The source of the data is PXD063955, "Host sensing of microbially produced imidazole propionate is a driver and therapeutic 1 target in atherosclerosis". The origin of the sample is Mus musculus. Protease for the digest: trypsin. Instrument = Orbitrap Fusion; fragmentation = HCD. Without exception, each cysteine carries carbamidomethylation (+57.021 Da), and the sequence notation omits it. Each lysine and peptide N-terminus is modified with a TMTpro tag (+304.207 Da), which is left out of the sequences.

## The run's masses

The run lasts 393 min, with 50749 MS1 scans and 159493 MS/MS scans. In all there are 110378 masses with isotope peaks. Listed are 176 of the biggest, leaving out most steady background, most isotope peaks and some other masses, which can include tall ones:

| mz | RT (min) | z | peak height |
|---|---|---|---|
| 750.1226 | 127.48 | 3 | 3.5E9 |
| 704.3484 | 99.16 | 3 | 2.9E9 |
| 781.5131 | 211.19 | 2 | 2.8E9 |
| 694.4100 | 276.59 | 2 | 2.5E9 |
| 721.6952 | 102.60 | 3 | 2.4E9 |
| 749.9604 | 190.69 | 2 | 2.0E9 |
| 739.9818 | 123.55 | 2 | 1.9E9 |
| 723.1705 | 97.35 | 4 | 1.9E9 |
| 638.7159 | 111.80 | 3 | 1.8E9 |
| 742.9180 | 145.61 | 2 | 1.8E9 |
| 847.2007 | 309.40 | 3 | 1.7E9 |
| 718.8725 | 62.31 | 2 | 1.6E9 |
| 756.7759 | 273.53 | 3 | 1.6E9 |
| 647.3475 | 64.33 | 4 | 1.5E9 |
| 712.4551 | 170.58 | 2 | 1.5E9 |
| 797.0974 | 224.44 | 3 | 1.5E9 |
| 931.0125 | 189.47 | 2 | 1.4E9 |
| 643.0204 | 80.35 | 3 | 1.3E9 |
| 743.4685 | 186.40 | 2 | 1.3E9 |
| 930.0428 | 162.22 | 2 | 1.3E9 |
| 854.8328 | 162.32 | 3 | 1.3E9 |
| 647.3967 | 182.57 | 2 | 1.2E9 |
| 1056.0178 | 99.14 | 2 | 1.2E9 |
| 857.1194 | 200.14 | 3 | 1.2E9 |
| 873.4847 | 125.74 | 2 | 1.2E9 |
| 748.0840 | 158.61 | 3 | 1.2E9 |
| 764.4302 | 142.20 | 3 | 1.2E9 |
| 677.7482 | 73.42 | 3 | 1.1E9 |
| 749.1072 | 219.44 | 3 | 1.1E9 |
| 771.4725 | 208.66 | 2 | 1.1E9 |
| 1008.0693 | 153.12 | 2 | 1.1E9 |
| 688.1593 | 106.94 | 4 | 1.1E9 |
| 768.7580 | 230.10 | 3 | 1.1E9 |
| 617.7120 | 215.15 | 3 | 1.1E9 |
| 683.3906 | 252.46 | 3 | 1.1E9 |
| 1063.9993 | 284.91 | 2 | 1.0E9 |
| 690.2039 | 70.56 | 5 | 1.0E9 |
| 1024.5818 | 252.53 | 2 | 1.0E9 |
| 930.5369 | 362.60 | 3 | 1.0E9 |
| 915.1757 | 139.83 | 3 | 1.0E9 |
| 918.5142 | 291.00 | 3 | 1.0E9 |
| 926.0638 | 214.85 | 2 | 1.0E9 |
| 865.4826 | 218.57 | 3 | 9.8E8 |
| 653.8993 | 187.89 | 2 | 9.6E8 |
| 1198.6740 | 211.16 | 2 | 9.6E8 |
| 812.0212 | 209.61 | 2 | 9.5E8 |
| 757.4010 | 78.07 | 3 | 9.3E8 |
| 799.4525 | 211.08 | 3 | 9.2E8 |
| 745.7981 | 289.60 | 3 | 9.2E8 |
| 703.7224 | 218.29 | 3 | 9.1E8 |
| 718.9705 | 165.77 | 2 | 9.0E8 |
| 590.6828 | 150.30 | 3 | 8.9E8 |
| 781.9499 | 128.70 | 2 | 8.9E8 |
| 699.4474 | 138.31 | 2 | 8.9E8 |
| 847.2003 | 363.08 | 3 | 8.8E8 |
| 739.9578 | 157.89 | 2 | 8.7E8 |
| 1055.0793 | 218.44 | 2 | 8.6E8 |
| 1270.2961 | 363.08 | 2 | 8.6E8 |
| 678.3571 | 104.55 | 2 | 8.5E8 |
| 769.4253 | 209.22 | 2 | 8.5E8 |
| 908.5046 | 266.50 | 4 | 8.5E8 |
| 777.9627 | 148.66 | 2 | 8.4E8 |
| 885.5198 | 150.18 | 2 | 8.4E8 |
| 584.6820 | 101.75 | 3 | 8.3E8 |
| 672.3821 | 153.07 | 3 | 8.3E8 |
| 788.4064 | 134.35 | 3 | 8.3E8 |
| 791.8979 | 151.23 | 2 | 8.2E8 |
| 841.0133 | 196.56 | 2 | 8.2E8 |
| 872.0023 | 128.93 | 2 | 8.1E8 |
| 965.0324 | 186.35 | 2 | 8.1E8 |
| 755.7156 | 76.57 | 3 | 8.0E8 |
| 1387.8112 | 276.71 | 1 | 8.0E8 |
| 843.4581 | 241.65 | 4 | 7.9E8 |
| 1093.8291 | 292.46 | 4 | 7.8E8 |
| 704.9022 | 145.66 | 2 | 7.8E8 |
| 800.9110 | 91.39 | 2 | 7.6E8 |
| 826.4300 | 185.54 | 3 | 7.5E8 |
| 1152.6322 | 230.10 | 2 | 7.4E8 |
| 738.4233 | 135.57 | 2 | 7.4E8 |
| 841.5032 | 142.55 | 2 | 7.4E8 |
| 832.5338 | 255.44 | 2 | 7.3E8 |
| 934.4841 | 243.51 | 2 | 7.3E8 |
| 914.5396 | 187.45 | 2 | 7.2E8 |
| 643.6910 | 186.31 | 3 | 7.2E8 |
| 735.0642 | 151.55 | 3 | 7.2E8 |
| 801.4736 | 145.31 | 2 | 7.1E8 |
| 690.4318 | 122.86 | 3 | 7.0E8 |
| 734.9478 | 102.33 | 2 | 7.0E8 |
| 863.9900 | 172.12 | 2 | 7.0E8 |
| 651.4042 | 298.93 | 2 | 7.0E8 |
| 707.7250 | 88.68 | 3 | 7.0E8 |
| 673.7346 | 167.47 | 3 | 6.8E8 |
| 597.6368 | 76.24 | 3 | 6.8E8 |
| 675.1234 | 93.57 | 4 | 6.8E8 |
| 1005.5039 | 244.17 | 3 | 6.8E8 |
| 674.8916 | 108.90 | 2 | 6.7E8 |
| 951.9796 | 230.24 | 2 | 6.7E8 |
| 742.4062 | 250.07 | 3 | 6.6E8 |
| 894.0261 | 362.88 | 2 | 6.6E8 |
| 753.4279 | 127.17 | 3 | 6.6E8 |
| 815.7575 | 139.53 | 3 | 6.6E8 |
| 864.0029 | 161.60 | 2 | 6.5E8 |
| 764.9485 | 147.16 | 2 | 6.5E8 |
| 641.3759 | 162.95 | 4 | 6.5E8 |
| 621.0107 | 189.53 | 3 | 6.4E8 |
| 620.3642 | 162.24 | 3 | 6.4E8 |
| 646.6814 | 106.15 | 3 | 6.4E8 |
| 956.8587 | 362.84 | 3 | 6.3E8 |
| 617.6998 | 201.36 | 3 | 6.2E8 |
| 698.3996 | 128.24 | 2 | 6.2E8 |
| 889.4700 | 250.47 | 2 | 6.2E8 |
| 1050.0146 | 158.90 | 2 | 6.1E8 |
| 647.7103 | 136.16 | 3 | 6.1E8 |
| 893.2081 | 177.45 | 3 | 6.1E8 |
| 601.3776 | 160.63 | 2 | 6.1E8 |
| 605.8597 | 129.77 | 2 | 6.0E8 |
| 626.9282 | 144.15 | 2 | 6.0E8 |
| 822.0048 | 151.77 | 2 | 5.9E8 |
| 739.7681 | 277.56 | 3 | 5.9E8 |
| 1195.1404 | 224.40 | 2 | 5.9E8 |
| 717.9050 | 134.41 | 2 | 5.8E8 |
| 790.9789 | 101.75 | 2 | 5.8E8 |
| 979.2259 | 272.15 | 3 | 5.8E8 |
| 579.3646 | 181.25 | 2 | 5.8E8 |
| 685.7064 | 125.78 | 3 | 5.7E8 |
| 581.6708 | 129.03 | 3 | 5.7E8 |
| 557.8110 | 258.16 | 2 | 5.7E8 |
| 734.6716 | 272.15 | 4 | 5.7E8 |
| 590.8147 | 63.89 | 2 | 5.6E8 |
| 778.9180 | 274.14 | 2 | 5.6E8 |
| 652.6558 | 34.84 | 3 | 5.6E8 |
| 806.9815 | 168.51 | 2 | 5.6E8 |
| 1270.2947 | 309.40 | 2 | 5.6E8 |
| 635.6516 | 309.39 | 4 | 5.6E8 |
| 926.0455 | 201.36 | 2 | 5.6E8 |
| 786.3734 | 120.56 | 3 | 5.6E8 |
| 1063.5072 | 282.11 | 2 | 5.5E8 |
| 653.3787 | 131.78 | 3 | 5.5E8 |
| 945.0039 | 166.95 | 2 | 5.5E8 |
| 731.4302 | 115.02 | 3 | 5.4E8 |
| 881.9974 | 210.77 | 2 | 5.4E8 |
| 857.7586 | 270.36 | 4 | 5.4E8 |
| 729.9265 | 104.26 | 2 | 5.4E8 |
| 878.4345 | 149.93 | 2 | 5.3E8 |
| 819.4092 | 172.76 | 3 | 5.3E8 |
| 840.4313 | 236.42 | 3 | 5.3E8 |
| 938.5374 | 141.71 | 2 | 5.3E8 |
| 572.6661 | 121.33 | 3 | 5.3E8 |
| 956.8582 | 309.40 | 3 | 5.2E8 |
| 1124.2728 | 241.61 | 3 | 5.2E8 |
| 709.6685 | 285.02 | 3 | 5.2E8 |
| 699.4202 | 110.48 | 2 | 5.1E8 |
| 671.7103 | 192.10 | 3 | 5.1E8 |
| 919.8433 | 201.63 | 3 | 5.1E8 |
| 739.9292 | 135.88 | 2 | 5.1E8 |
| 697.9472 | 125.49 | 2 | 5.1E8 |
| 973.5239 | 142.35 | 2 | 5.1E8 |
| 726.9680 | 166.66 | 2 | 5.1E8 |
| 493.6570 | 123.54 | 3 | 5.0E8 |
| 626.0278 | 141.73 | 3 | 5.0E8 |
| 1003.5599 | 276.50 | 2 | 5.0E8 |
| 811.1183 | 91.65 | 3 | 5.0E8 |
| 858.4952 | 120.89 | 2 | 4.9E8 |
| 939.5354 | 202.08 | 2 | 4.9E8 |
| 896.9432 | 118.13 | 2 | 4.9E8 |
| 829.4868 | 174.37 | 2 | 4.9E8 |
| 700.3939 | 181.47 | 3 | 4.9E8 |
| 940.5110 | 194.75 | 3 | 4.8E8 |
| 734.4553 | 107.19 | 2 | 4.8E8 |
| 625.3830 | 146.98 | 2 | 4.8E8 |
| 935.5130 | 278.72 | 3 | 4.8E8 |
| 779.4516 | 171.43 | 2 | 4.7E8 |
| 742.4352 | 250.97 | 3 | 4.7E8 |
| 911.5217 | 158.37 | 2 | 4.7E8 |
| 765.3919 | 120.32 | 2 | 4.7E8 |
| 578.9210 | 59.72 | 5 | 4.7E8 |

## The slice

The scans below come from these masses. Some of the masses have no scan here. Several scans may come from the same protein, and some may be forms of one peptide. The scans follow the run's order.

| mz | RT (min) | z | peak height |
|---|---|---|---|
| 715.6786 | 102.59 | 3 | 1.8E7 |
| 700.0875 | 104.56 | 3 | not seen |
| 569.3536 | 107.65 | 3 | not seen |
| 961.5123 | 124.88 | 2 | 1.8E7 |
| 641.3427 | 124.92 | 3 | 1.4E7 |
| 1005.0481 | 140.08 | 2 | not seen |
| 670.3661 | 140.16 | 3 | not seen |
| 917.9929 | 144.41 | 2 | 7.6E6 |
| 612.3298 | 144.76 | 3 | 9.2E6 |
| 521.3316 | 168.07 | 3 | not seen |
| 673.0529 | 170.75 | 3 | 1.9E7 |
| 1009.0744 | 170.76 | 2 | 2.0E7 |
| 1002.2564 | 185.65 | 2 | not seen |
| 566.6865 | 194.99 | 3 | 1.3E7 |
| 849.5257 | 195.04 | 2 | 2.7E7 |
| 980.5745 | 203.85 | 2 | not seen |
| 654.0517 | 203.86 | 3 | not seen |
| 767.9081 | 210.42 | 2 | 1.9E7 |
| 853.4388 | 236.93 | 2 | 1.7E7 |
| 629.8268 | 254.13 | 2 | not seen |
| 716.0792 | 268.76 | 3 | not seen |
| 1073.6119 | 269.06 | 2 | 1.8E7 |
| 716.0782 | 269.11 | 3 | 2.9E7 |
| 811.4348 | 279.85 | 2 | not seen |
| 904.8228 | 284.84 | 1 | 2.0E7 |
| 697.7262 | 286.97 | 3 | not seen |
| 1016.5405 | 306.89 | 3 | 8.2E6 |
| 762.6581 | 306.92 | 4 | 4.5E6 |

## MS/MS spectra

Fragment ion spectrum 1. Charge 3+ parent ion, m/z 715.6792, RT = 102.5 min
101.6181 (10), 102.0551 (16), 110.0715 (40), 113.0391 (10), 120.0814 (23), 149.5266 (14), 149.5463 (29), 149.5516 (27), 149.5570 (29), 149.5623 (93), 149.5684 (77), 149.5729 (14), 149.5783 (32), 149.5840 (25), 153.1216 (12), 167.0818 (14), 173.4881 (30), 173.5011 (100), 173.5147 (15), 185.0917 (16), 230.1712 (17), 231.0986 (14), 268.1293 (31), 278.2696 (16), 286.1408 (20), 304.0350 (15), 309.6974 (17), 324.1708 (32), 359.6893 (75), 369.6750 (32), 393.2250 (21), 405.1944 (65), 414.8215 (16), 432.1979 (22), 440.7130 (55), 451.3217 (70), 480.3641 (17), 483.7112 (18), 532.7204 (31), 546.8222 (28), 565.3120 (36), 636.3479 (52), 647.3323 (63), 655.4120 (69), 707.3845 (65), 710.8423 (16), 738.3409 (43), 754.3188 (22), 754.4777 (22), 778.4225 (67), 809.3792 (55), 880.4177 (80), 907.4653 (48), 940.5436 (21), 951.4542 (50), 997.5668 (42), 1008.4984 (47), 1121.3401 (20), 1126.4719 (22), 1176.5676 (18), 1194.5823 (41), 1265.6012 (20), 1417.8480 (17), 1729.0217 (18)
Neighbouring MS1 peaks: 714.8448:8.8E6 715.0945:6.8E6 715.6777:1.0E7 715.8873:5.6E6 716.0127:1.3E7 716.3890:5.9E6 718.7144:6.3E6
Peak annotations: 393.2250 (y3+), 565.3120 (y5+), 636.3479 (y6+), 707.3845 (y7+), 778.4225 (y8+), 907.4653 (y9+), 1194.5823 (y12+), 738.3409 (b4+), 809.3792 (b5+), 880.4177 (b6+), 951.4542 (b7+), 1176.5676 (y12-H2O+), 102.0551 (Imm-E), 120.0814 (Imm-F)
Candidates: {"ESGCAAAGETEAAAATAFR": "99%"}

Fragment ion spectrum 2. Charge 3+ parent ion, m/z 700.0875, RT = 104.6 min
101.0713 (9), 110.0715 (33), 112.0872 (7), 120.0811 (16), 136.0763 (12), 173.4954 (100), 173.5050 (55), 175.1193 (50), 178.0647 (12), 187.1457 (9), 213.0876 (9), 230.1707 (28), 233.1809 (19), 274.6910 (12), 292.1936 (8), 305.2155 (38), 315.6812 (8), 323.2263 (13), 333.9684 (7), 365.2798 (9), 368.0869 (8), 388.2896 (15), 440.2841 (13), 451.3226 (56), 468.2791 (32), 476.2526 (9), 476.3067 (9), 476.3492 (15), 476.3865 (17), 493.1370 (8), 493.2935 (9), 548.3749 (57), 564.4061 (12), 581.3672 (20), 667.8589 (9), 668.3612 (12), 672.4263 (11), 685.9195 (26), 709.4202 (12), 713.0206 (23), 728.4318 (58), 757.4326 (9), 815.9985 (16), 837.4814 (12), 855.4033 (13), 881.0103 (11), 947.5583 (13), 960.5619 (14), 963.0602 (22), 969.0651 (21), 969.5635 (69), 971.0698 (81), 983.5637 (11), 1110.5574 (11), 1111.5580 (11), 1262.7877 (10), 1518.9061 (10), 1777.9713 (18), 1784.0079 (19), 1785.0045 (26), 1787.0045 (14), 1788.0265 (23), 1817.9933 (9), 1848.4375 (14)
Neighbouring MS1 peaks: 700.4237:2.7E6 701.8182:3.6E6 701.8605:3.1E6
Peak annotations: 175.1193 (y1+), 728.4318 (y6+), 815.9985 (y11++), 468.2791 (b1+), 581.3672 (b2+), 709.4202 (b3+), 837.4814 (b4+), 685.9195 (b6++), 440.2841 (a1+), 101.0713 (Imm-Q), 112.0872 (Imm-R-NH3), 136.0763 (Imm-Y), 305.2155 (cleaved tag)
Candidates: {"YIQQTKPLTLER": "75%", "other": "25%"}

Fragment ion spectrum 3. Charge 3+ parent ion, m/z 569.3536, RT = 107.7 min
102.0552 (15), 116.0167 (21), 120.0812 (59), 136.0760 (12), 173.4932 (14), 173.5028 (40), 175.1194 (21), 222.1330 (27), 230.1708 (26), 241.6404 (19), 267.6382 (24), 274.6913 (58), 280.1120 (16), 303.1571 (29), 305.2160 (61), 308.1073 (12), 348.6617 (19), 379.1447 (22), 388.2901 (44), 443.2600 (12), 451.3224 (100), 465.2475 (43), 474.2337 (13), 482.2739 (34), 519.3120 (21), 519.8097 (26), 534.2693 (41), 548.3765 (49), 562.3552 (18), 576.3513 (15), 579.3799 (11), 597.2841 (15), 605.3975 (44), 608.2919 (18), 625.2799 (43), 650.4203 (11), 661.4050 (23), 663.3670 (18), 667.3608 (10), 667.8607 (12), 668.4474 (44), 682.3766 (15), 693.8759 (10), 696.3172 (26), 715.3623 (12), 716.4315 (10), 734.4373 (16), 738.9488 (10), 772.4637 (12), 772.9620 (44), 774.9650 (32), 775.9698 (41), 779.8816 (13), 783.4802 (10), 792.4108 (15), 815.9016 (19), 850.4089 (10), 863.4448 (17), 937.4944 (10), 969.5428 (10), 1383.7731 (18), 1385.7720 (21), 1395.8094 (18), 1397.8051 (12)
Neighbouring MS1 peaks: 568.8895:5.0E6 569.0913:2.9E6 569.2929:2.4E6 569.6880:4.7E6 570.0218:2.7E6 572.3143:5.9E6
Peak annotations: 175.1194 (y1+), 668.4474 (y6+), 783.4802 (y7+), 969.5428 (y9+), 519.8097 (b4++), 576.3513 (b5++), 661.4050 (b7++), 102.0552 (Imm-E), 305.2160 (cleaved tag)
Candidates: {"KGEDILGPLR": "90%"}

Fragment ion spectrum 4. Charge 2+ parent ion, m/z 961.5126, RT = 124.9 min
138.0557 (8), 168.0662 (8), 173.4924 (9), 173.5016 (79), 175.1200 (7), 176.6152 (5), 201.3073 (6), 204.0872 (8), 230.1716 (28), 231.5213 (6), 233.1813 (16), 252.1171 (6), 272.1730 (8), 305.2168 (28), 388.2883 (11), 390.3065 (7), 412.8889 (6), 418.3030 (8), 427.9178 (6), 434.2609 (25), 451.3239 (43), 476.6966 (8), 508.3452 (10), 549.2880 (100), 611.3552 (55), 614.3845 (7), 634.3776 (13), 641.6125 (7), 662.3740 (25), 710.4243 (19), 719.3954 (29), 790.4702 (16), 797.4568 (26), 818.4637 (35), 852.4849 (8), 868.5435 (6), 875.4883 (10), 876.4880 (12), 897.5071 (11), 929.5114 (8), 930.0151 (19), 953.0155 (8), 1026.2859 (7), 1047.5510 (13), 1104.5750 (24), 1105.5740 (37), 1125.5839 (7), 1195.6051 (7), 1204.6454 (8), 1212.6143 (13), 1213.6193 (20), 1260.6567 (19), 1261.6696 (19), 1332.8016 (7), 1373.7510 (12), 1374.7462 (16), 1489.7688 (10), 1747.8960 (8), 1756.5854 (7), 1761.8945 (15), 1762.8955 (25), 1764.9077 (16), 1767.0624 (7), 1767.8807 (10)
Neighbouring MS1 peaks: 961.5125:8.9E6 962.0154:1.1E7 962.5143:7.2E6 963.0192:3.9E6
Peak annotations: 451.3239 (y1+), 611.3552 (y2+), 710.4243 (y3+), 797.4568 (y4+), 1047.5510 (y6+), 1104.5750 (y7+), 1260.6567 (y9+), 1373.7510 (y10+), 434.2609 (b1+), 549.2880 (b2+), 662.3740 (b3+), 719.3954 (b4+), 818.4637 (b5+), 875.4883 (b6+), 1125.5839 (b8+), 1212.6143 (b9+), 634.3776 (a3+), 790.4702 (a5+), 953.0155 (p-NH3++), 305.2168 (cleaved tag), 1261.6696 (y9+ isotope), 1374.7462 (y10+ isotope)
Candidates: {"EDIGVGSYSVCK": "99%"}

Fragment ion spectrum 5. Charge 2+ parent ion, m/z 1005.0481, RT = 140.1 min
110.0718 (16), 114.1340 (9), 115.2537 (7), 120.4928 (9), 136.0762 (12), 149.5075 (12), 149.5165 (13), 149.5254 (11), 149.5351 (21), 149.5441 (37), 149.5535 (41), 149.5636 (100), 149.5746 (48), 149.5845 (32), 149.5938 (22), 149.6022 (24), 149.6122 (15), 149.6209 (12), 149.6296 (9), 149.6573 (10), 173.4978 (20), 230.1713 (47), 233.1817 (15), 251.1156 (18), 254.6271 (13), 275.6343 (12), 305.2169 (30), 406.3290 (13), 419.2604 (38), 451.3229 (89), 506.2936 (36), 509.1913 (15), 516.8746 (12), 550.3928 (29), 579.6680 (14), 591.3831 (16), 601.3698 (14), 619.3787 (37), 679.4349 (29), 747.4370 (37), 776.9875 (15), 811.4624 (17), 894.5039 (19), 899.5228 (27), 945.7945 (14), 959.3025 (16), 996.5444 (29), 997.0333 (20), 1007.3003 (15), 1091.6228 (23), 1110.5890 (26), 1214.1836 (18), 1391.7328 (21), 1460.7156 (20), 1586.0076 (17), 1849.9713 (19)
Peak annotations: 451.3229 (y1+), 550.3928 (y2+), 679.4349 (y3+), 899.5228 (y5+), 419.2604 (b1+), 506.2936 (b2+), 619.3787 (b3+), 747.4370 (b4+), 894.5039 (b5+), 1110.5890 (b7+), 601.3698 (b3-H2O+), 591.3831 (a3+), 996.5444 (p-NH3++), 136.0762 (Imm-Y), 305.2169 (cleaved tag)
Candidates: {"NSIQFTDGYEVK": "99%"}

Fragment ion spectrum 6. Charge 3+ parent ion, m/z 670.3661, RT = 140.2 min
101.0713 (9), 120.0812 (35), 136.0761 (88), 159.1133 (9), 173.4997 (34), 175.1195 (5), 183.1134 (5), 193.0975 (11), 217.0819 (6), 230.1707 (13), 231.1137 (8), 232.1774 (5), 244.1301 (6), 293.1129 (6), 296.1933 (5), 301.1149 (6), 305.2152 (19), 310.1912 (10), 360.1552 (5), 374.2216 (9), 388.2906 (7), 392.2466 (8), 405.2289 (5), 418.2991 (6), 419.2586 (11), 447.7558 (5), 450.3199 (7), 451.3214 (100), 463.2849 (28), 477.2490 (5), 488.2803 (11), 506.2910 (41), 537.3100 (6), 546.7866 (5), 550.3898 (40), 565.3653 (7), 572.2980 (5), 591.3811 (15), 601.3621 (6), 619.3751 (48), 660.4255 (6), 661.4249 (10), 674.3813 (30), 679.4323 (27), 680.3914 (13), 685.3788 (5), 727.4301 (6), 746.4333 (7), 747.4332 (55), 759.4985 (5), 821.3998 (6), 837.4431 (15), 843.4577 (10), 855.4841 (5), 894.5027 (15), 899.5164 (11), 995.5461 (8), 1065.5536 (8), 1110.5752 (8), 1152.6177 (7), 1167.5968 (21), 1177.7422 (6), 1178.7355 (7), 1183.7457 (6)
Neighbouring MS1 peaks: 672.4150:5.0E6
The same neutral mass as scan 5, at another charge and at about the same time. Shared peaks include that scan's b3+, b4+, b5+, b7+, y1+, y2+, y3+ and y5+.
Peak annotations: 451.3214 (y1+), 550.3898 (y2+), 679.4323 (y3+), 899.5164 (y5+), 419.2586 (b1+), 506.2910 (b2+), 619.3751 (b3+), 747.4332 (b4+), 894.5027 (b5+), 995.5461 (b6+), 1110.5752 (b7+), 1167.5968 (b8+), 661.4249 (y3-H2O+), 488.2803 (b2-H2O+), 601.3621 (b3-H2O+), 591.3811 (a3+), 217.0819 (TD internal), 293.1129 (YE internal), 101.0713 (Imm-Q), 120.0812 (Imm-F), 136.0761 (Imm-Y), 305.2152 (cleaved tag)
Candidates: {"NSIQFTDGYEVK": "99%"}

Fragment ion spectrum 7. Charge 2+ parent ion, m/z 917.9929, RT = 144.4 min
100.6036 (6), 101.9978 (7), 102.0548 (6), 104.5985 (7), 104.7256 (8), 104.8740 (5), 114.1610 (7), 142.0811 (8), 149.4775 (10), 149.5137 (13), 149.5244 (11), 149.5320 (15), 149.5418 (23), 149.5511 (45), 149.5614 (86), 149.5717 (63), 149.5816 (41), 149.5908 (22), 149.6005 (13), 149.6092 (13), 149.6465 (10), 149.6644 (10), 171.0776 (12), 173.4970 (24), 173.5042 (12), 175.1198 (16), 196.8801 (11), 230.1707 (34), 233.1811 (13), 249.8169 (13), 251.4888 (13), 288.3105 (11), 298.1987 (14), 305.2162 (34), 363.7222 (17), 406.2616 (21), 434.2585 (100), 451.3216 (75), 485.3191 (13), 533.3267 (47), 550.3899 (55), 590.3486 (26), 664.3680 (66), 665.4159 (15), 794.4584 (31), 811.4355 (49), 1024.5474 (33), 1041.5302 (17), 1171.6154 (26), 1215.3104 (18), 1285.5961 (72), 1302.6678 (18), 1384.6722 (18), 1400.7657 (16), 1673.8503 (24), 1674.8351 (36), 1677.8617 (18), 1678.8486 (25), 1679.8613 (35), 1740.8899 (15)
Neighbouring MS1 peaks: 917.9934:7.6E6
Peak annotations: 451.3216 (y1+), 550.3899 (y2+), 665.4159 (y3+), 794.4584 (y4+), 1024.5474 (y6+), 1171.6154 (y7+), 1302.6678 (y8+), 434.2585 (b1+), 533.3267 (b2+), 664.3680 (b3+), 811.4355 (b4+), 1041.5302 (b6+), 1285.5961 (b8+), 1384.6722 (b9+), 406.2616 (a1+), 102.0548 (Imm-E), 305.2162 (cleaved tag)
Candidates: {"EVMFTEEDVK": "99%"}

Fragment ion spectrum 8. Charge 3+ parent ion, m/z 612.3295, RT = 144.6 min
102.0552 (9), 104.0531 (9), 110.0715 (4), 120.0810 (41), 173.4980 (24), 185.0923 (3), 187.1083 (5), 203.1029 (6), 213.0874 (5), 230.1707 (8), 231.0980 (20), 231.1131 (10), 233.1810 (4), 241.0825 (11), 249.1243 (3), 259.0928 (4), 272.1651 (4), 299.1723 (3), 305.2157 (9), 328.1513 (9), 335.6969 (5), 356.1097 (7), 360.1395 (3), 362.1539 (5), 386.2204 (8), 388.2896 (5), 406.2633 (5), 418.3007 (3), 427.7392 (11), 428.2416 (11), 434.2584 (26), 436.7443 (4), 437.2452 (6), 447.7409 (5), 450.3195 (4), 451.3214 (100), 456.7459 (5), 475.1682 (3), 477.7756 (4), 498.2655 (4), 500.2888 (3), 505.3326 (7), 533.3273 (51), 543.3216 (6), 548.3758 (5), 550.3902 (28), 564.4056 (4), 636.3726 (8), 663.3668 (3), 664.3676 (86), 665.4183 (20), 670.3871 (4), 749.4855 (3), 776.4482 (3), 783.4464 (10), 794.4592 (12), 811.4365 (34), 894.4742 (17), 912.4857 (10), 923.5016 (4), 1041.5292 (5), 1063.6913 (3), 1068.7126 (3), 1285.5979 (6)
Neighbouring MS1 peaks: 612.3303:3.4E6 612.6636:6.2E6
Same neutral mass as scan 7, in a different charge state and at about the same time. Recurring here: that scan's b3+, b4+, b6+, b8+, y1+, y2+, y3+ and y4+.
Peak annotations: 451.3214 (y1+), 550.3902 (y2+), 665.4183 (y3+), 794.4592 (y4+), 923.5016 (y5+), 434.2584 (b1+), 533.3273 (b2+), 664.3676 (b3+), 811.4365 (b4+), 912.4857 (b5+), 1041.5292 (b6+), 1285.5979 (b8+), 776.4482 (y4-H2O+), 894.4742 (b5-H2O+), 406.2633 (a1+), 505.3326 (a2+), 636.3726 (a3+), 783.4464 (a4+), 203.1029 (TE-CO internal), 213.0874 (TE-H2O internal), 231.0980 (TE internal), 231.1131 (FT-H2O internal), 241.0825 (EE-H2O internal), 249.1243 (FT internal), 259.0928 (EE internal), 360.1395 (TEE internal), 475.1682 (TEED internal), 102.0552 (Imm-E), 104.0531 (Imm-M), 120.0810 (Imm-F), 305.2157 (cleaved tag)
Candidates: {"EVMFTEEDVK": "99%"}

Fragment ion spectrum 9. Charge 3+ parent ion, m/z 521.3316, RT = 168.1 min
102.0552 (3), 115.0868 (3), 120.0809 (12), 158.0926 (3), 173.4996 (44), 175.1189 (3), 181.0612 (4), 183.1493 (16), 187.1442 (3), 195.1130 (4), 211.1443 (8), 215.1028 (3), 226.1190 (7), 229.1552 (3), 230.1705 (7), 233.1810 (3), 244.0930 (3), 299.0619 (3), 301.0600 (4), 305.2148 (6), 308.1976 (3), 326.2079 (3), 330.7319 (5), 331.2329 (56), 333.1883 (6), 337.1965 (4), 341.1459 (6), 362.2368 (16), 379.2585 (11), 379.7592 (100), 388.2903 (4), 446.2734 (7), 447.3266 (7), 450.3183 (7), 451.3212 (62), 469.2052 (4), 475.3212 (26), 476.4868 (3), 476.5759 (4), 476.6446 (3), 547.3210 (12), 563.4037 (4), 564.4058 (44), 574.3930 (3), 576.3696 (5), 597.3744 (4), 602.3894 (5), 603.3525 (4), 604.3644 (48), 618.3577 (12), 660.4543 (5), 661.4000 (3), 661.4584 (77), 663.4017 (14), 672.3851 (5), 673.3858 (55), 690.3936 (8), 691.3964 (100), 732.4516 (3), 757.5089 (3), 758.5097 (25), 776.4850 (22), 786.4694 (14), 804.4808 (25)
Peak annotations: 451.3212 (y1+), 564.4058 (y2+), 661.4584 (y3+), 331.2329 (y3++), 758.5097 (y4+), 379.7592 (y4++), 362.2368 (b1+), 475.3212 (b2+), 604.3644 (b3+), 691.3964 (b4+), 804.4808 (b5+), 673.3858 (b4-H2O+), 786.4694 (b5-H2O+), 447.3266 (a2+), 576.3696 (a3+), 663.4017 (a4+), 776.4850 (a5+), 183.1493 (LP-CO internal), 195.1130 (PP internal), 211.1443 (LP internal), 308.1976 (LPP internal), 102.0552 (Imm-E), 305.2148 (cleaved tag)
Candidates: {"GLESLPPLK": "99%"}

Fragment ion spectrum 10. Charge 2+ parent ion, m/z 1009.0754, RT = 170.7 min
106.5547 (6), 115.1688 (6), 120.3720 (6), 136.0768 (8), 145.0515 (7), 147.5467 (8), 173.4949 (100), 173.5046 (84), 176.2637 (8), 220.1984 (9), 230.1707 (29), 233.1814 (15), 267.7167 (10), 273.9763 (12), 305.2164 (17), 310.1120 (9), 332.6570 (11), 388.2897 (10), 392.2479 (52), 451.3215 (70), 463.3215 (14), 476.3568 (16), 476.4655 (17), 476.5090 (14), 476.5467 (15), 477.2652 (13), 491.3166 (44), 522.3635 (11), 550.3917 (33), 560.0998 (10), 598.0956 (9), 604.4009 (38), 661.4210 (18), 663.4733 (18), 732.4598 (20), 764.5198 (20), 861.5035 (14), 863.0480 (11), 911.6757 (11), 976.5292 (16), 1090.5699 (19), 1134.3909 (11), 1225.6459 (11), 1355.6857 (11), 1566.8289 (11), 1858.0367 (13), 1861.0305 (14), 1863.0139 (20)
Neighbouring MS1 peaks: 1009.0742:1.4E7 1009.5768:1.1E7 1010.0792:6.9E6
Peak annotations: 451.3215 (y1+), 550.3917 (y2+), 663.4733 (y3+), 764.5198 (y4+), 392.2479 (b1+), 491.3166 (b2+), 604.4009 (b3+), 661.4210 (b4+), 732.4598 (b5+), 861.5035 (b6+), 976.5292 (b7+), 1090.5699 (b8+), 1566.8289 (b12+), 463.3215 (a2+), 136.0768 (Imm-Y), 305.2164 (cleaved tag)
Candidates: {"SVLGAEDNYTLVK": "99%"}

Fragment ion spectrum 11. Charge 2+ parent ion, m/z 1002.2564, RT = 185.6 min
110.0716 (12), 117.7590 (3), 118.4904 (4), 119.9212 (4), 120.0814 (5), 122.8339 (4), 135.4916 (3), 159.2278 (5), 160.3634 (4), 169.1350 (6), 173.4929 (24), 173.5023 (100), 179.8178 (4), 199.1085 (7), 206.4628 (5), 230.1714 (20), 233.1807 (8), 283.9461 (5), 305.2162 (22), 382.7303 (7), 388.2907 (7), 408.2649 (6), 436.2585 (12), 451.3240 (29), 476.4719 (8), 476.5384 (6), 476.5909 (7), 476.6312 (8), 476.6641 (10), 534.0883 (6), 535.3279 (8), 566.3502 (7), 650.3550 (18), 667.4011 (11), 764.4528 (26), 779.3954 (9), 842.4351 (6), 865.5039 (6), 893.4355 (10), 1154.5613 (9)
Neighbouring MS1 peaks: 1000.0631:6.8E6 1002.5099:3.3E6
Peak annotations: none
Candidates: not identified

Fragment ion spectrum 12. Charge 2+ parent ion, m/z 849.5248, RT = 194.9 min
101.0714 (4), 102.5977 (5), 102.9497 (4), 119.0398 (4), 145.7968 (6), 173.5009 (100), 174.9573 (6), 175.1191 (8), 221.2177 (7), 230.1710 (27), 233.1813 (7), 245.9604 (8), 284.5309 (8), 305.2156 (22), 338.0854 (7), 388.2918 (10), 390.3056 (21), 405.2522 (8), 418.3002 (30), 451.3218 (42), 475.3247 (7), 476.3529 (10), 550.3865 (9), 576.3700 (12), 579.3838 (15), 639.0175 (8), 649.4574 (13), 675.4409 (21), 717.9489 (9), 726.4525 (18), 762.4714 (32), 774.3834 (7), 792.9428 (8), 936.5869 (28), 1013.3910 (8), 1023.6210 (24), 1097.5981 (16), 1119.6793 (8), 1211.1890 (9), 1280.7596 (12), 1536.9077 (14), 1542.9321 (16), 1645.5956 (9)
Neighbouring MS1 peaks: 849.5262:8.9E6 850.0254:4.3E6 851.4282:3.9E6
Peak annotations: 451.3218 (y1+), 579.3838 (y2+), 726.4525 (y3+), 936.5869 (y5+), 1023.6210 (y6+), 1280.7596 (y9+), 418.3002 (b1+), 475.3247 (b2+), 576.3700 (b3+), 675.4409 (b4+), 762.4714 (b5+), 1119.6793 (b8+), 390.3056 (a1+), 101.0714 (Imm-Q), 305.2156 (cleaved tag)
Candidates: {"IGTVSPLFQK": "99%"}

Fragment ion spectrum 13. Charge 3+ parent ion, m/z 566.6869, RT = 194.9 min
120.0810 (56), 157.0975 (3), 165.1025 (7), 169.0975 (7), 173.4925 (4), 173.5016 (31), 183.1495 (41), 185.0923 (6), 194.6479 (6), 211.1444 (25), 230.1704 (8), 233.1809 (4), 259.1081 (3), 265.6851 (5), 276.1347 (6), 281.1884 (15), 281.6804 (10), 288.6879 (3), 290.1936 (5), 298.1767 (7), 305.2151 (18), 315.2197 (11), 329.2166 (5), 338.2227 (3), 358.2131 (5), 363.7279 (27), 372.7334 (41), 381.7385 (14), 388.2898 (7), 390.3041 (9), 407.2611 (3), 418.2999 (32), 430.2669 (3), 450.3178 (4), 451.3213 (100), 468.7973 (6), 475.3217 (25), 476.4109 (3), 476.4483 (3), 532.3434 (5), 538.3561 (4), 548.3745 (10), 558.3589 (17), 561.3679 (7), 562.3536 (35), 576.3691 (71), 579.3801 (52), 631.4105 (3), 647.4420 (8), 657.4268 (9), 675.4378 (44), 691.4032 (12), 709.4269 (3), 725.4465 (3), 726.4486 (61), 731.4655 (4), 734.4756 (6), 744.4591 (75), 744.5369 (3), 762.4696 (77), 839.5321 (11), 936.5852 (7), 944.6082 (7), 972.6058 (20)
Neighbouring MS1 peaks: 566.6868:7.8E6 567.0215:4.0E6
The same neutral mass as scan 12, in a different charge state and at about the same time. Recurring here: scan 12's b2+, b3+, b4+, b5+, y1+, y2+, y3+ and y5+.
Peak annotations: 451.3213 (y1+), 579.3801 (y2+), 290.1936 (y2++), 726.4486 (y3+), 363.7279 (y3++), 839.5321 (y4+), 936.5852 (y5+), 468.7973 (y5++), 418.2999 (b1+), 475.3217 (b2+), 576.3691 (b3+), 675.4378 (b4+), 762.4696 (b5+), 972.6058 (b7+), 561.3679 (y2-H2O+), 562.3536 (y2-NH3+), 281.6804 (y2-NH3++), 709.4269 (y3-NH3+), 558.3589 (b3-H2O+), 657.4268 (b4-H2O+), 744.4591 (b5-H2O+), 390.3041 (a1+), 548.3745 (a3+), 647.4420 (a4+), 734.4756 (a5+), 944.6082 (a7+), 157.0975 (SP-CO internal), 183.1495 (PL-CO internal), 185.0923 (SP internal), 211.1444 (PL internal), 276.1347 (FQ internal), 298.1767 (SPL internal), 358.2131 (PLF internal), 120.0810 (Imm-F), 305.2151 (cleaved tag)
Candidates: {"IGTVSPLFQK": "99%"}

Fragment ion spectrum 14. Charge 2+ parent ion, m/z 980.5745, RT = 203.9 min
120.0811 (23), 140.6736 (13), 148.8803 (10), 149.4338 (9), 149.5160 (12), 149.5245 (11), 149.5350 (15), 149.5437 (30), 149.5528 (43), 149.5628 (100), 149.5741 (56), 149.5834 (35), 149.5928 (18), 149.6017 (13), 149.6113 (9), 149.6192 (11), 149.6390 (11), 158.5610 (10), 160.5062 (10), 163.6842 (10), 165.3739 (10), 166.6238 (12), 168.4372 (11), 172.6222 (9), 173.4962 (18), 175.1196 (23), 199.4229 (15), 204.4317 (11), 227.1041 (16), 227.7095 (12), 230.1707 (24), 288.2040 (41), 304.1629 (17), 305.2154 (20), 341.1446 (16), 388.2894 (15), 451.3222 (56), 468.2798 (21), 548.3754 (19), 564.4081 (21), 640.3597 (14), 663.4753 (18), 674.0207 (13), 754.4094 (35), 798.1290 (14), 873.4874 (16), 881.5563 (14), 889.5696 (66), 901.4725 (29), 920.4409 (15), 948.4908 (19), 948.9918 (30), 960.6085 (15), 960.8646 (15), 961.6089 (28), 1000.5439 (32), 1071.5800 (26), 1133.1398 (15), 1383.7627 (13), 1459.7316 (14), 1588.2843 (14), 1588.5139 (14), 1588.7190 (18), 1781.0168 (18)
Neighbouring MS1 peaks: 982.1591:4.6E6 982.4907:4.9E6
Peak annotations: 451.3222 (y1+), 564.4081 (y2+), 663.4753 (y3+), 889.5696 (y5+), 960.6085 (y6+), 468.2798 (b1+), 640.3597 (b3+), 754.4094 (b4+), 901.4725 (b5+), 1000.5439 (b6+), 1071.5800 (b7+), 873.4874 (a5+), 120.0811 (Imm-F), 305.2154 (cleaved tag)
Candidates: {"YTANFVAPEVLK": "99%"}

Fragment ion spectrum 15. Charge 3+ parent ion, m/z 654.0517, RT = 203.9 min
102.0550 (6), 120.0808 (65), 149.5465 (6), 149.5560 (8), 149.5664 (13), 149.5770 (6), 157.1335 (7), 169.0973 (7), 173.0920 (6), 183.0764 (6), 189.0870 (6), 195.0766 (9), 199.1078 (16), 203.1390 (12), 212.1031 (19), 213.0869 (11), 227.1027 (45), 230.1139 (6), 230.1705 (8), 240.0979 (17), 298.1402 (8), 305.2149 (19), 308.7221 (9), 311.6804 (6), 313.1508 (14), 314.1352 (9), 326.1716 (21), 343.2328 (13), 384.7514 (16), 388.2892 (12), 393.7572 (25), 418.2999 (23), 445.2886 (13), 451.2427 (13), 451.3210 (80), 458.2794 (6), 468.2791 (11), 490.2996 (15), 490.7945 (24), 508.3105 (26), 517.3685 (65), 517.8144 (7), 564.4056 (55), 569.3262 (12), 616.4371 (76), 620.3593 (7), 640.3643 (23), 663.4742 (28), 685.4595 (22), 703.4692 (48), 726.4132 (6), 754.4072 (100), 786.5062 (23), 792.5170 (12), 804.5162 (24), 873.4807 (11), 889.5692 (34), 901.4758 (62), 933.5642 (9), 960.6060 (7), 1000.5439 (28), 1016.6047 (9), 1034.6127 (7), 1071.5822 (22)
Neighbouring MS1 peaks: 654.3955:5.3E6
Same neutral mass as scan 14, in a different charge state and at about the same time. Shared peaks include that scan's b5+, b6+, b7+, y1+, y2+, y3+, y5+ and y6+.
Peak annotations: 451.3210 (y1+), 564.4056 (y2+), 663.4742 (y3+), 792.5170 (y4+), 889.5692 (y5+), 445.2886 (y5++), 960.6060 (y6+), 468.2791 (b1+), 569.3262 (b2+), 640.3643 (b3+), 754.4072 (b4+), 901.4758 (b5+), 1000.5439 (b6+), 1071.5822 (b7+), 726.4132 (a4+), 873.4807 (a5+), 169.0973 (AP internal), 173.0920 (TA internal), 199.1078 (PE-CO internal), 227.1027 (PE internal), 298.1402 (APE internal), 326.1716 (PEV internal), 102.0550 (Imm-E), 120.0808 (Imm-F), 305.2149 (cleaved tag)
Candidates: {"YTANFVAPEVLK": "99%"}

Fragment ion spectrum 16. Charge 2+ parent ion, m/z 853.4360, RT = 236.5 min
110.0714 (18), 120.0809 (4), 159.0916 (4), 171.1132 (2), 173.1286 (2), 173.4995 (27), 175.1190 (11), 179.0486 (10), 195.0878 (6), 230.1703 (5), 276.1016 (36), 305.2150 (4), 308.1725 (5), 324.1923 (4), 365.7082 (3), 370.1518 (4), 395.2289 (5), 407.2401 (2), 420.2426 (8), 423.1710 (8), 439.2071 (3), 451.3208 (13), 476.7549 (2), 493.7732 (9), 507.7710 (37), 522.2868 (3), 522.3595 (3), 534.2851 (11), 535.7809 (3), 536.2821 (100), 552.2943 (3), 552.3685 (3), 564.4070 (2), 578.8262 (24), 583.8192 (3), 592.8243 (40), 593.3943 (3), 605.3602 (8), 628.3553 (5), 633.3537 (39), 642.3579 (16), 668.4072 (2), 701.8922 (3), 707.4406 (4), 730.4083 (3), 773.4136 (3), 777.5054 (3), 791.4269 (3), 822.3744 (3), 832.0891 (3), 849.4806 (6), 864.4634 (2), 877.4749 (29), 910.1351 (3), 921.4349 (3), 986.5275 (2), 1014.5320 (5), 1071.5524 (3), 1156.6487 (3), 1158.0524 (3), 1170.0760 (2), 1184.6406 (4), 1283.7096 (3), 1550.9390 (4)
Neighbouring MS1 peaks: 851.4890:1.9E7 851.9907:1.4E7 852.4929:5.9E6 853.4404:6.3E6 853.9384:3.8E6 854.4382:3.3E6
Peak annotations: 179.0486 (y1+), 276.1016 (y2+), 423.1710 (y3+), 420.2426 (b1+), 534.2851 (b2+), 633.3537 (b3+), 730.4083 (b4+), 877.4749 (b5+), 1014.5320 (b6+), 507.7710 (b6++), 1071.5524 (b7+), 536.2821 (b7++), 1184.6406 (b8+), 592.8243 (b8++), 1283.7096 (b9+), 642.3579 (b9++), 583.8192 (b8-H2O++), 605.3602 (a3+), 849.4806 (a5+), 1156.6487 (a8+), 171.1132 (GL internal), 195.0878 (HG internal), 308.1725 (HGL internal), 407.2401 (HGLV internal), 439.2071 (PFHG internal), 552.2943 (PFHGL internal), 110.0714 (Imm-H), 120.0809 (Imm-F), 305.2150 (cleaved tag)
Candidates: {"DNVPFHGLVFPC": "99%"}

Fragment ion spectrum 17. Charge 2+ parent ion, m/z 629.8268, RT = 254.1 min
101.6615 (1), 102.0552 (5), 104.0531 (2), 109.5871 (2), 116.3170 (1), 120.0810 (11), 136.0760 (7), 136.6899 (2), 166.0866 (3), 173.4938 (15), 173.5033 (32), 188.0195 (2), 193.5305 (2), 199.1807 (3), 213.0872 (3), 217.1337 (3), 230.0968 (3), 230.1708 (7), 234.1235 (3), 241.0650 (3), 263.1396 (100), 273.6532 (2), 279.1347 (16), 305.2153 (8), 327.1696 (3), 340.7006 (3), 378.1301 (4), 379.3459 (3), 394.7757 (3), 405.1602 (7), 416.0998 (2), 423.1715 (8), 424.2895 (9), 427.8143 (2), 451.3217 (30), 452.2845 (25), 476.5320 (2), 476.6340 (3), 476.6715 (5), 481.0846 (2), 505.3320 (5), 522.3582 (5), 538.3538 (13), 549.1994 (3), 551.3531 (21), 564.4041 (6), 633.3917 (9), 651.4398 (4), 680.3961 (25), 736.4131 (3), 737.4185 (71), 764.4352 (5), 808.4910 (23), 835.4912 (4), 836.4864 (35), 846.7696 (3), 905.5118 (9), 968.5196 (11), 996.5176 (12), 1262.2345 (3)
Peak annotations: 166.0866 (y1+), 263.1396 (y2+), 423.1715 (y3+), 452.2845 (b1+), 551.3531 (b2+), 680.3961 (b3+), 737.4185 (b4+), 836.4864 (b5+), 996.5176 (b6+), 405.1602 (y3-H2O+), 424.2895 (a1+), 808.4910 (a5+), 968.5196 (a6+), 102.0552 (Imm-E), 120.0810 (Imm-F), 305.2153 (cleaved tag)
Candidates: {"FVEGVCPF": "99%"}

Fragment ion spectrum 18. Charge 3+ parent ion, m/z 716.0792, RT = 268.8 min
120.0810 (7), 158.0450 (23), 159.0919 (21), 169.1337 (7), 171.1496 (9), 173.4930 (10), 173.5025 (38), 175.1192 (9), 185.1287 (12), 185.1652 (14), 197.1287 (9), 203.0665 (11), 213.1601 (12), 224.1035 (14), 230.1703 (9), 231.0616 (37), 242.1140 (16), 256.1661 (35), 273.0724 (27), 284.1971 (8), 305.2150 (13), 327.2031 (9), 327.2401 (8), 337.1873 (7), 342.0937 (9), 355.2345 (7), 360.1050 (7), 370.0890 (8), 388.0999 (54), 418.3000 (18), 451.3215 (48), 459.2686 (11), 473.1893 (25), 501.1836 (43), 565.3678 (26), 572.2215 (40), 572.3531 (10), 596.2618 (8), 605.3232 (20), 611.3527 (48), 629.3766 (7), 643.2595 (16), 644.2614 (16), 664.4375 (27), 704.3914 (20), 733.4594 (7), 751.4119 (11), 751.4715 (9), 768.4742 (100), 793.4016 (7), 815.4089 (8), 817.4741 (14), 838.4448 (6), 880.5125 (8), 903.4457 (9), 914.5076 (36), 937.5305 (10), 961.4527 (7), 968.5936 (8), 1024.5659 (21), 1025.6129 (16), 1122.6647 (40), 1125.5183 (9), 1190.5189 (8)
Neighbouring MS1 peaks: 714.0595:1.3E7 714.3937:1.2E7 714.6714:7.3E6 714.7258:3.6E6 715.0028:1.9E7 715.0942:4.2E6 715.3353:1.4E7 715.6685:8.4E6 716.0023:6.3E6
Peak annotations: 175.1192 (y1+), 459.2686 (y5+), 572.3531 (y6+), 768.4742 (y8+), 968.5936 (y10+), 1025.6129 (y11+), 1122.6647 (y12+), 418.3000 (b1+), 565.3678 (b2+), 664.4375 (b3+), 751.4715 (b4+), 880.5125 (b5+), 937.5305 (b6+), 1024.5659 (b7+), 733.4594 (b4-H2O+), 224.1035 (GSP-H2O internal), 242.1140 (GSP internal), 256.1661 (LAA internal), 284.1971 (VLA internal), 327.2031 (LAAA internal), 355.2345 (VLAA internal), 120.0810 (Imm-F), 305.2150 (cleaved tag)
Candidates: {"LFVSEGSPGSLPVLAAAAR": "99%"}

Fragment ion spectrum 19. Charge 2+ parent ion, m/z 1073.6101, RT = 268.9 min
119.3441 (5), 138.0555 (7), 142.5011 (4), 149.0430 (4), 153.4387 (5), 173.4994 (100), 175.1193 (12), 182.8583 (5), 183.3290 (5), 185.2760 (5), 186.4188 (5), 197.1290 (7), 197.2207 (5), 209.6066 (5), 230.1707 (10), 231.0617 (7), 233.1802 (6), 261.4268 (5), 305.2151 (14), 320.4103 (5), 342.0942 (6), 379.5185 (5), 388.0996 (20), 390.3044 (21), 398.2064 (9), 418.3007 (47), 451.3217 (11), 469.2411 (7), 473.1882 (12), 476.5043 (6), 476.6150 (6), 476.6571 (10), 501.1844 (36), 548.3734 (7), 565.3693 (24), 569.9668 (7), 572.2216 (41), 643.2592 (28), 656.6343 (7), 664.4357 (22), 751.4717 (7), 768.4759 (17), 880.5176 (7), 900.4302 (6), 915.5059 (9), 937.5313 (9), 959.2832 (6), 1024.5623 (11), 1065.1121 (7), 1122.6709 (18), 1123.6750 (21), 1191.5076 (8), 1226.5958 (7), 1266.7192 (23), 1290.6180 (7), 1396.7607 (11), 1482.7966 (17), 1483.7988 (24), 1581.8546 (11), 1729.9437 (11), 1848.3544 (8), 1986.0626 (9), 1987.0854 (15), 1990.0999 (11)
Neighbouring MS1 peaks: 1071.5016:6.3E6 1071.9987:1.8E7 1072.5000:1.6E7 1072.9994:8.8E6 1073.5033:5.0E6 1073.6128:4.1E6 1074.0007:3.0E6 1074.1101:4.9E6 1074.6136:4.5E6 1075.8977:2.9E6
Same neutral mass as scan 18, at another charge and at about the same time. The peaks in common include scan 18's b3+, b4+, b5+, b6+, b7+, y1+, y8+ and y12+.
Peak annotations: 175.1193 (y1+), 768.4759 (y8+), 1122.6709 (y12+), 1266.7192 (y14+), 1482.7966 (y16+), 1581.8546 (y17+), 418.3007 (b1+), 565.3693 (b2+), 664.4357 (b3+), 751.4717 (b4+), 880.5176 (b5+), 937.5313 (b6+), 1024.5623 (b7+), 390.3044 (a1+), 1065.1121 (p-NH3++), 305.2151 (cleaved tag), 1123.6750 (y12+ isotope), 1483.7988 (y16+ isotope)
Candidates: {"LFVSEGSPGSLPVLAAAAR": "99%"}

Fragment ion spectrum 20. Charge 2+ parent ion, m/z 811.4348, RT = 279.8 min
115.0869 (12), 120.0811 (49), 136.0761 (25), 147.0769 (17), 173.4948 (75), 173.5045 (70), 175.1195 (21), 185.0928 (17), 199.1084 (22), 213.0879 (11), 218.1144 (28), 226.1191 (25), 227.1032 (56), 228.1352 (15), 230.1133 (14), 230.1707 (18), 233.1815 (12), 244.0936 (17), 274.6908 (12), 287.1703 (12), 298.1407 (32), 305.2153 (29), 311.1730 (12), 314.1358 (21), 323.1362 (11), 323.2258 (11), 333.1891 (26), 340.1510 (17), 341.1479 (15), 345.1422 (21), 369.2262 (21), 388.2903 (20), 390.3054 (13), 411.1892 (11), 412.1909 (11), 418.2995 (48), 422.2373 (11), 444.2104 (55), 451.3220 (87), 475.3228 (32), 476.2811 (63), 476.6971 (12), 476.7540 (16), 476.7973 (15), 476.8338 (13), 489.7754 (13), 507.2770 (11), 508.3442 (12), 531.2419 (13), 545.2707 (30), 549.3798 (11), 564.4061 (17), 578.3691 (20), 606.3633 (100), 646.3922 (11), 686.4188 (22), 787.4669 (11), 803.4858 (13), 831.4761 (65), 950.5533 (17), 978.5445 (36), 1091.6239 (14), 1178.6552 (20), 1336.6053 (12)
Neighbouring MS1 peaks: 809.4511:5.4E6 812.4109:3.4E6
Peak annotations: 147.0769 (y1+), 218.1144 (y2+), 444.2104 (y4+), 531.2419 (y5+), 418.2995 (b1+), 475.3228 (b2+), 606.3633 (b3+), 831.4761 (b5+), 978.5445 (b6+), 1091.6239 (b7+), 1178.6552 (b8+), 390.3054 (a1+), 578.3691 (a3+), 950.5533 (a6+), 298.1407 (PEA internal), 314.1358 (SPE internal), 120.0811 (Imm-F), 305.2153 (cleaved tag)
Candidates: {"LGMPQFLSPEAQ": "99%"}

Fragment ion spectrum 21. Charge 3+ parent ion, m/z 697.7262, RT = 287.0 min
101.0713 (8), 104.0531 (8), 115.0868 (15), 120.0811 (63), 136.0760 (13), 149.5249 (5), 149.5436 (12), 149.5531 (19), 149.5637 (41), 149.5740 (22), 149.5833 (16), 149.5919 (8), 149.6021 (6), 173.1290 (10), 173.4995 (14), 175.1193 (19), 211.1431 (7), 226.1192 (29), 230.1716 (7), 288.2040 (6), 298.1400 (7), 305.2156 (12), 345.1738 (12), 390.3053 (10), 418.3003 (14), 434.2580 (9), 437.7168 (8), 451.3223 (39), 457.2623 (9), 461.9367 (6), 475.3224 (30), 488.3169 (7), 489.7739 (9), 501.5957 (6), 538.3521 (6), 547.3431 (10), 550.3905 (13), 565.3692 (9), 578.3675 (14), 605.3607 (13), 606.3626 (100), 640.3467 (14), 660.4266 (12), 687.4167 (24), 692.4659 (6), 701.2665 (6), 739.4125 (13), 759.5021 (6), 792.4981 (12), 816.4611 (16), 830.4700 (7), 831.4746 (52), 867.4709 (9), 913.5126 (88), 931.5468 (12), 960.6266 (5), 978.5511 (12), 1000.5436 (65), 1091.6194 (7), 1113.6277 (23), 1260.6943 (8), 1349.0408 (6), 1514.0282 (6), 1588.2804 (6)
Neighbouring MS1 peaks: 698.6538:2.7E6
Relative to scan 20, the neutral mass is about 469.30 Da heavier. The peaks in common include that scan's b1+, b2+, b3+, b5+, b6+ and b7+. Shifted by that mass: scan 20's y2+ to 687.4167 (y6+ here), y4+ to 913.5126 (y8+ here), y5+ to 1000.5436 (y9+ here).
Peak annotations: 175.1193 (y1+), 288.2040 (y2+), 488.3169 (y4+), 687.4167 (y6+), 816.4611 (y7+), 913.5126 (y8+), 457.2623 (y8++), 1000.5436 (y9+), 1113.6277 (y10+), 1260.6943 (y11+), 418.3003 (b1+), 475.3224 (b2+), 606.3626 (b3+), 831.4746 (b5+), 978.5511 (b6+), 1091.6194 (b7+), 390.3053 (a1+), 578.3675 (a3+), 226.1192 (PQ internal), 298.1400 (PEA internal), 101.0713 (Imm-Q), 104.0531 (Imm-M), 120.0811 (Imm-F), 305.2156 (cleaved tag)
Candidates: {"LGMPQFLSPEAQSLLR": "99%"}

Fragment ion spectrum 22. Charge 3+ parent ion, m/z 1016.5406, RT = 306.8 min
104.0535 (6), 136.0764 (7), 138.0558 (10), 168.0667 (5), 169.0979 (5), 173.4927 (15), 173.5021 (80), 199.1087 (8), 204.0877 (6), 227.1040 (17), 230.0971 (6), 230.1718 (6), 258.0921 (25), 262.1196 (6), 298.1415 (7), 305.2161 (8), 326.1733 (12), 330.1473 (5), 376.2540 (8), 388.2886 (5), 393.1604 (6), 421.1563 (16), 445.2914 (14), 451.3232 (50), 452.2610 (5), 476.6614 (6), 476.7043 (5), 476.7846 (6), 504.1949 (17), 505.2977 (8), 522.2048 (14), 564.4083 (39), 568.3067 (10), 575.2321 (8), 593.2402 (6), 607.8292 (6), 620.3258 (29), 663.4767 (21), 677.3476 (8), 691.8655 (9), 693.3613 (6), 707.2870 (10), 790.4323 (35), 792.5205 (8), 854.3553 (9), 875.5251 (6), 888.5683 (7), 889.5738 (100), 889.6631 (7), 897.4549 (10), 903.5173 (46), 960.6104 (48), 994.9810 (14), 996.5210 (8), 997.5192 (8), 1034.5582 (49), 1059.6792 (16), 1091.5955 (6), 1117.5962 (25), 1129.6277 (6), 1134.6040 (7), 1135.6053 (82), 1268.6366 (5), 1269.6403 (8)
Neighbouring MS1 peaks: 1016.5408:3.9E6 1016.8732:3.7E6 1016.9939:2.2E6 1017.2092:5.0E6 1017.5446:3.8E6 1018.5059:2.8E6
Compared with scan 14, this peptide measures about 1087.47 Da heavier. The peaks in common include that scan's y1+, y2+, y3+, y5+ and y6+.
Peak annotations: 451.3232 (y1+), 564.4083 (y2+), 663.4767 (y3+), 792.5205 (y4+), 889.5738 (y5+), 445.2914 (y5++), 960.6104 (y6+), 1059.6792 (y7+), 376.2540 (b1+), 505.2977 (b2+), 620.3258 (b3+), 677.3476 (b4+), 790.4323 (b5+), 903.5173 (b6+), 1034.5582 (b7+), 1135.6053 (b8+), 1117.5962 (b8-H2O+), 875.5251 (a6+), 169.0979 (AP internal), 199.1087 (TP internal), 227.1040 (PE internal), 230.0971 (PC-CO internal), 258.0921 (PC internal), 262.1196 (NF internal), 298.1415 (APE internal), 326.1733 (PEV internal), 421.1563 (PCY internal), 522.2048 (TPCY internal), 593.2402 (PCYTA internal), 707.2870 (PCYTAN internal), 104.0535 (Imm-M), 136.0764 (Imm-Y), 305.2161 (cleaved tag)
Candidates: {"AEN(deam)GLLMTPCYTANFVAPEVLK": "99%"}

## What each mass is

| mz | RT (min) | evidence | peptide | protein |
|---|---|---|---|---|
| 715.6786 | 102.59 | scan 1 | ESGCAAAGETEAAAATAFR | Fam177a1 |
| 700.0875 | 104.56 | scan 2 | YIQQTKPLTLER (uncertain) | Nudt21, if the peptide is right |
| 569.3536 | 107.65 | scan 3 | KGEDILGPLR | Mars1 |
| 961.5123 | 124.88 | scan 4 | EDIGVGSYSVCK | Rps6ka3 (or a close relative) |
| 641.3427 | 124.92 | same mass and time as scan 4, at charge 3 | EDIGVGSYSVCK | Rps6ka3 (or a close relative) |
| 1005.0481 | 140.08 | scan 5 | NSIQFTDGYEVK | Rps6ka3 |
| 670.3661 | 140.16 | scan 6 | NSIQFTDGYEVK | Rps6ka3 |
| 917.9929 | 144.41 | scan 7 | EVMFTEEDVK | Rps6ka3 (or a close relative) |
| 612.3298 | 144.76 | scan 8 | EVMFTEEDVK | Rps6ka3 (or a close relative) |
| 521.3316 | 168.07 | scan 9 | GLESLPPLK | Mars1 |
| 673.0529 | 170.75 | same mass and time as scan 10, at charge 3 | SVLGAEDNYTLVK | Mars1 |
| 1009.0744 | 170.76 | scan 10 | SVLGAEDNYTLVK | Mars1 |
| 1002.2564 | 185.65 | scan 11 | unlabelled | - |
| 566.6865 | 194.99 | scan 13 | IGTVSPLFQK | Mars1 |
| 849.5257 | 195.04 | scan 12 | IGTVSPLFQK | Mars1 |
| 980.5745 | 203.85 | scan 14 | YTANFVAPEVLK | Rps6ka3 (or a close relative) |
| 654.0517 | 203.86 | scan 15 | YTANFVAPEVLK | Rps6ka3 (or a close relative) |
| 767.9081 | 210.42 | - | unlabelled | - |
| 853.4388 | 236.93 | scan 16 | DNVPFHGLVFPC | Mars1 |
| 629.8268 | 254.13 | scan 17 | FVEGVCPF | Mars1 |
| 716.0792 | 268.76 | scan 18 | LFVSEGSPGSLPVLAAAAR | Mars1 |
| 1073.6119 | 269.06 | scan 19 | LFVSEGSPGSLPVLAAAAR | Mars1 |
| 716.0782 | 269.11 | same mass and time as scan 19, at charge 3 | LFVSEGSPGSLPVLAAAAR | Mars1 |
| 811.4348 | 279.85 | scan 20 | LGMPQFLSPEAQ | Rps6ka3 |
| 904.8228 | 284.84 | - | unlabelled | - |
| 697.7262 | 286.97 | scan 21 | LGMPQFLSPEAQSLLR | Rps6ka3 |
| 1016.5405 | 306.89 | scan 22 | AEN(deam)GLLMTPCYTANFVAPEVLK | Rps6ka3 (or a close relative) |
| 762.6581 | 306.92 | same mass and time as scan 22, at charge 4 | AEN(deam)GLLMTPCYTANFVAPEVLK | Rps6ka3 (or a close relative) |

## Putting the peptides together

- Scans 3, 9, 10, 12, 13, 16, 17, 18 and 19: 7 peptides of Methionine--tRNA ligase, cytoplasmic (Mars1, Q68FL6). These scans cover residues 3-21, 109-118, 245-253, 402-409, 557-581 and 797-806 of its 902 residues.
- Scans 4, 5, 6, 7, 8, 14, 15, 20, 21 and 22: 7 peptides of Ribosomal protein S6 kinase alpha-3 (Rps6ka3, P18654). These scans cover residues 162-171, 285-300, 414-437 and 570-591 of its 740 residues. 4 of the peptides could also come from a close relative.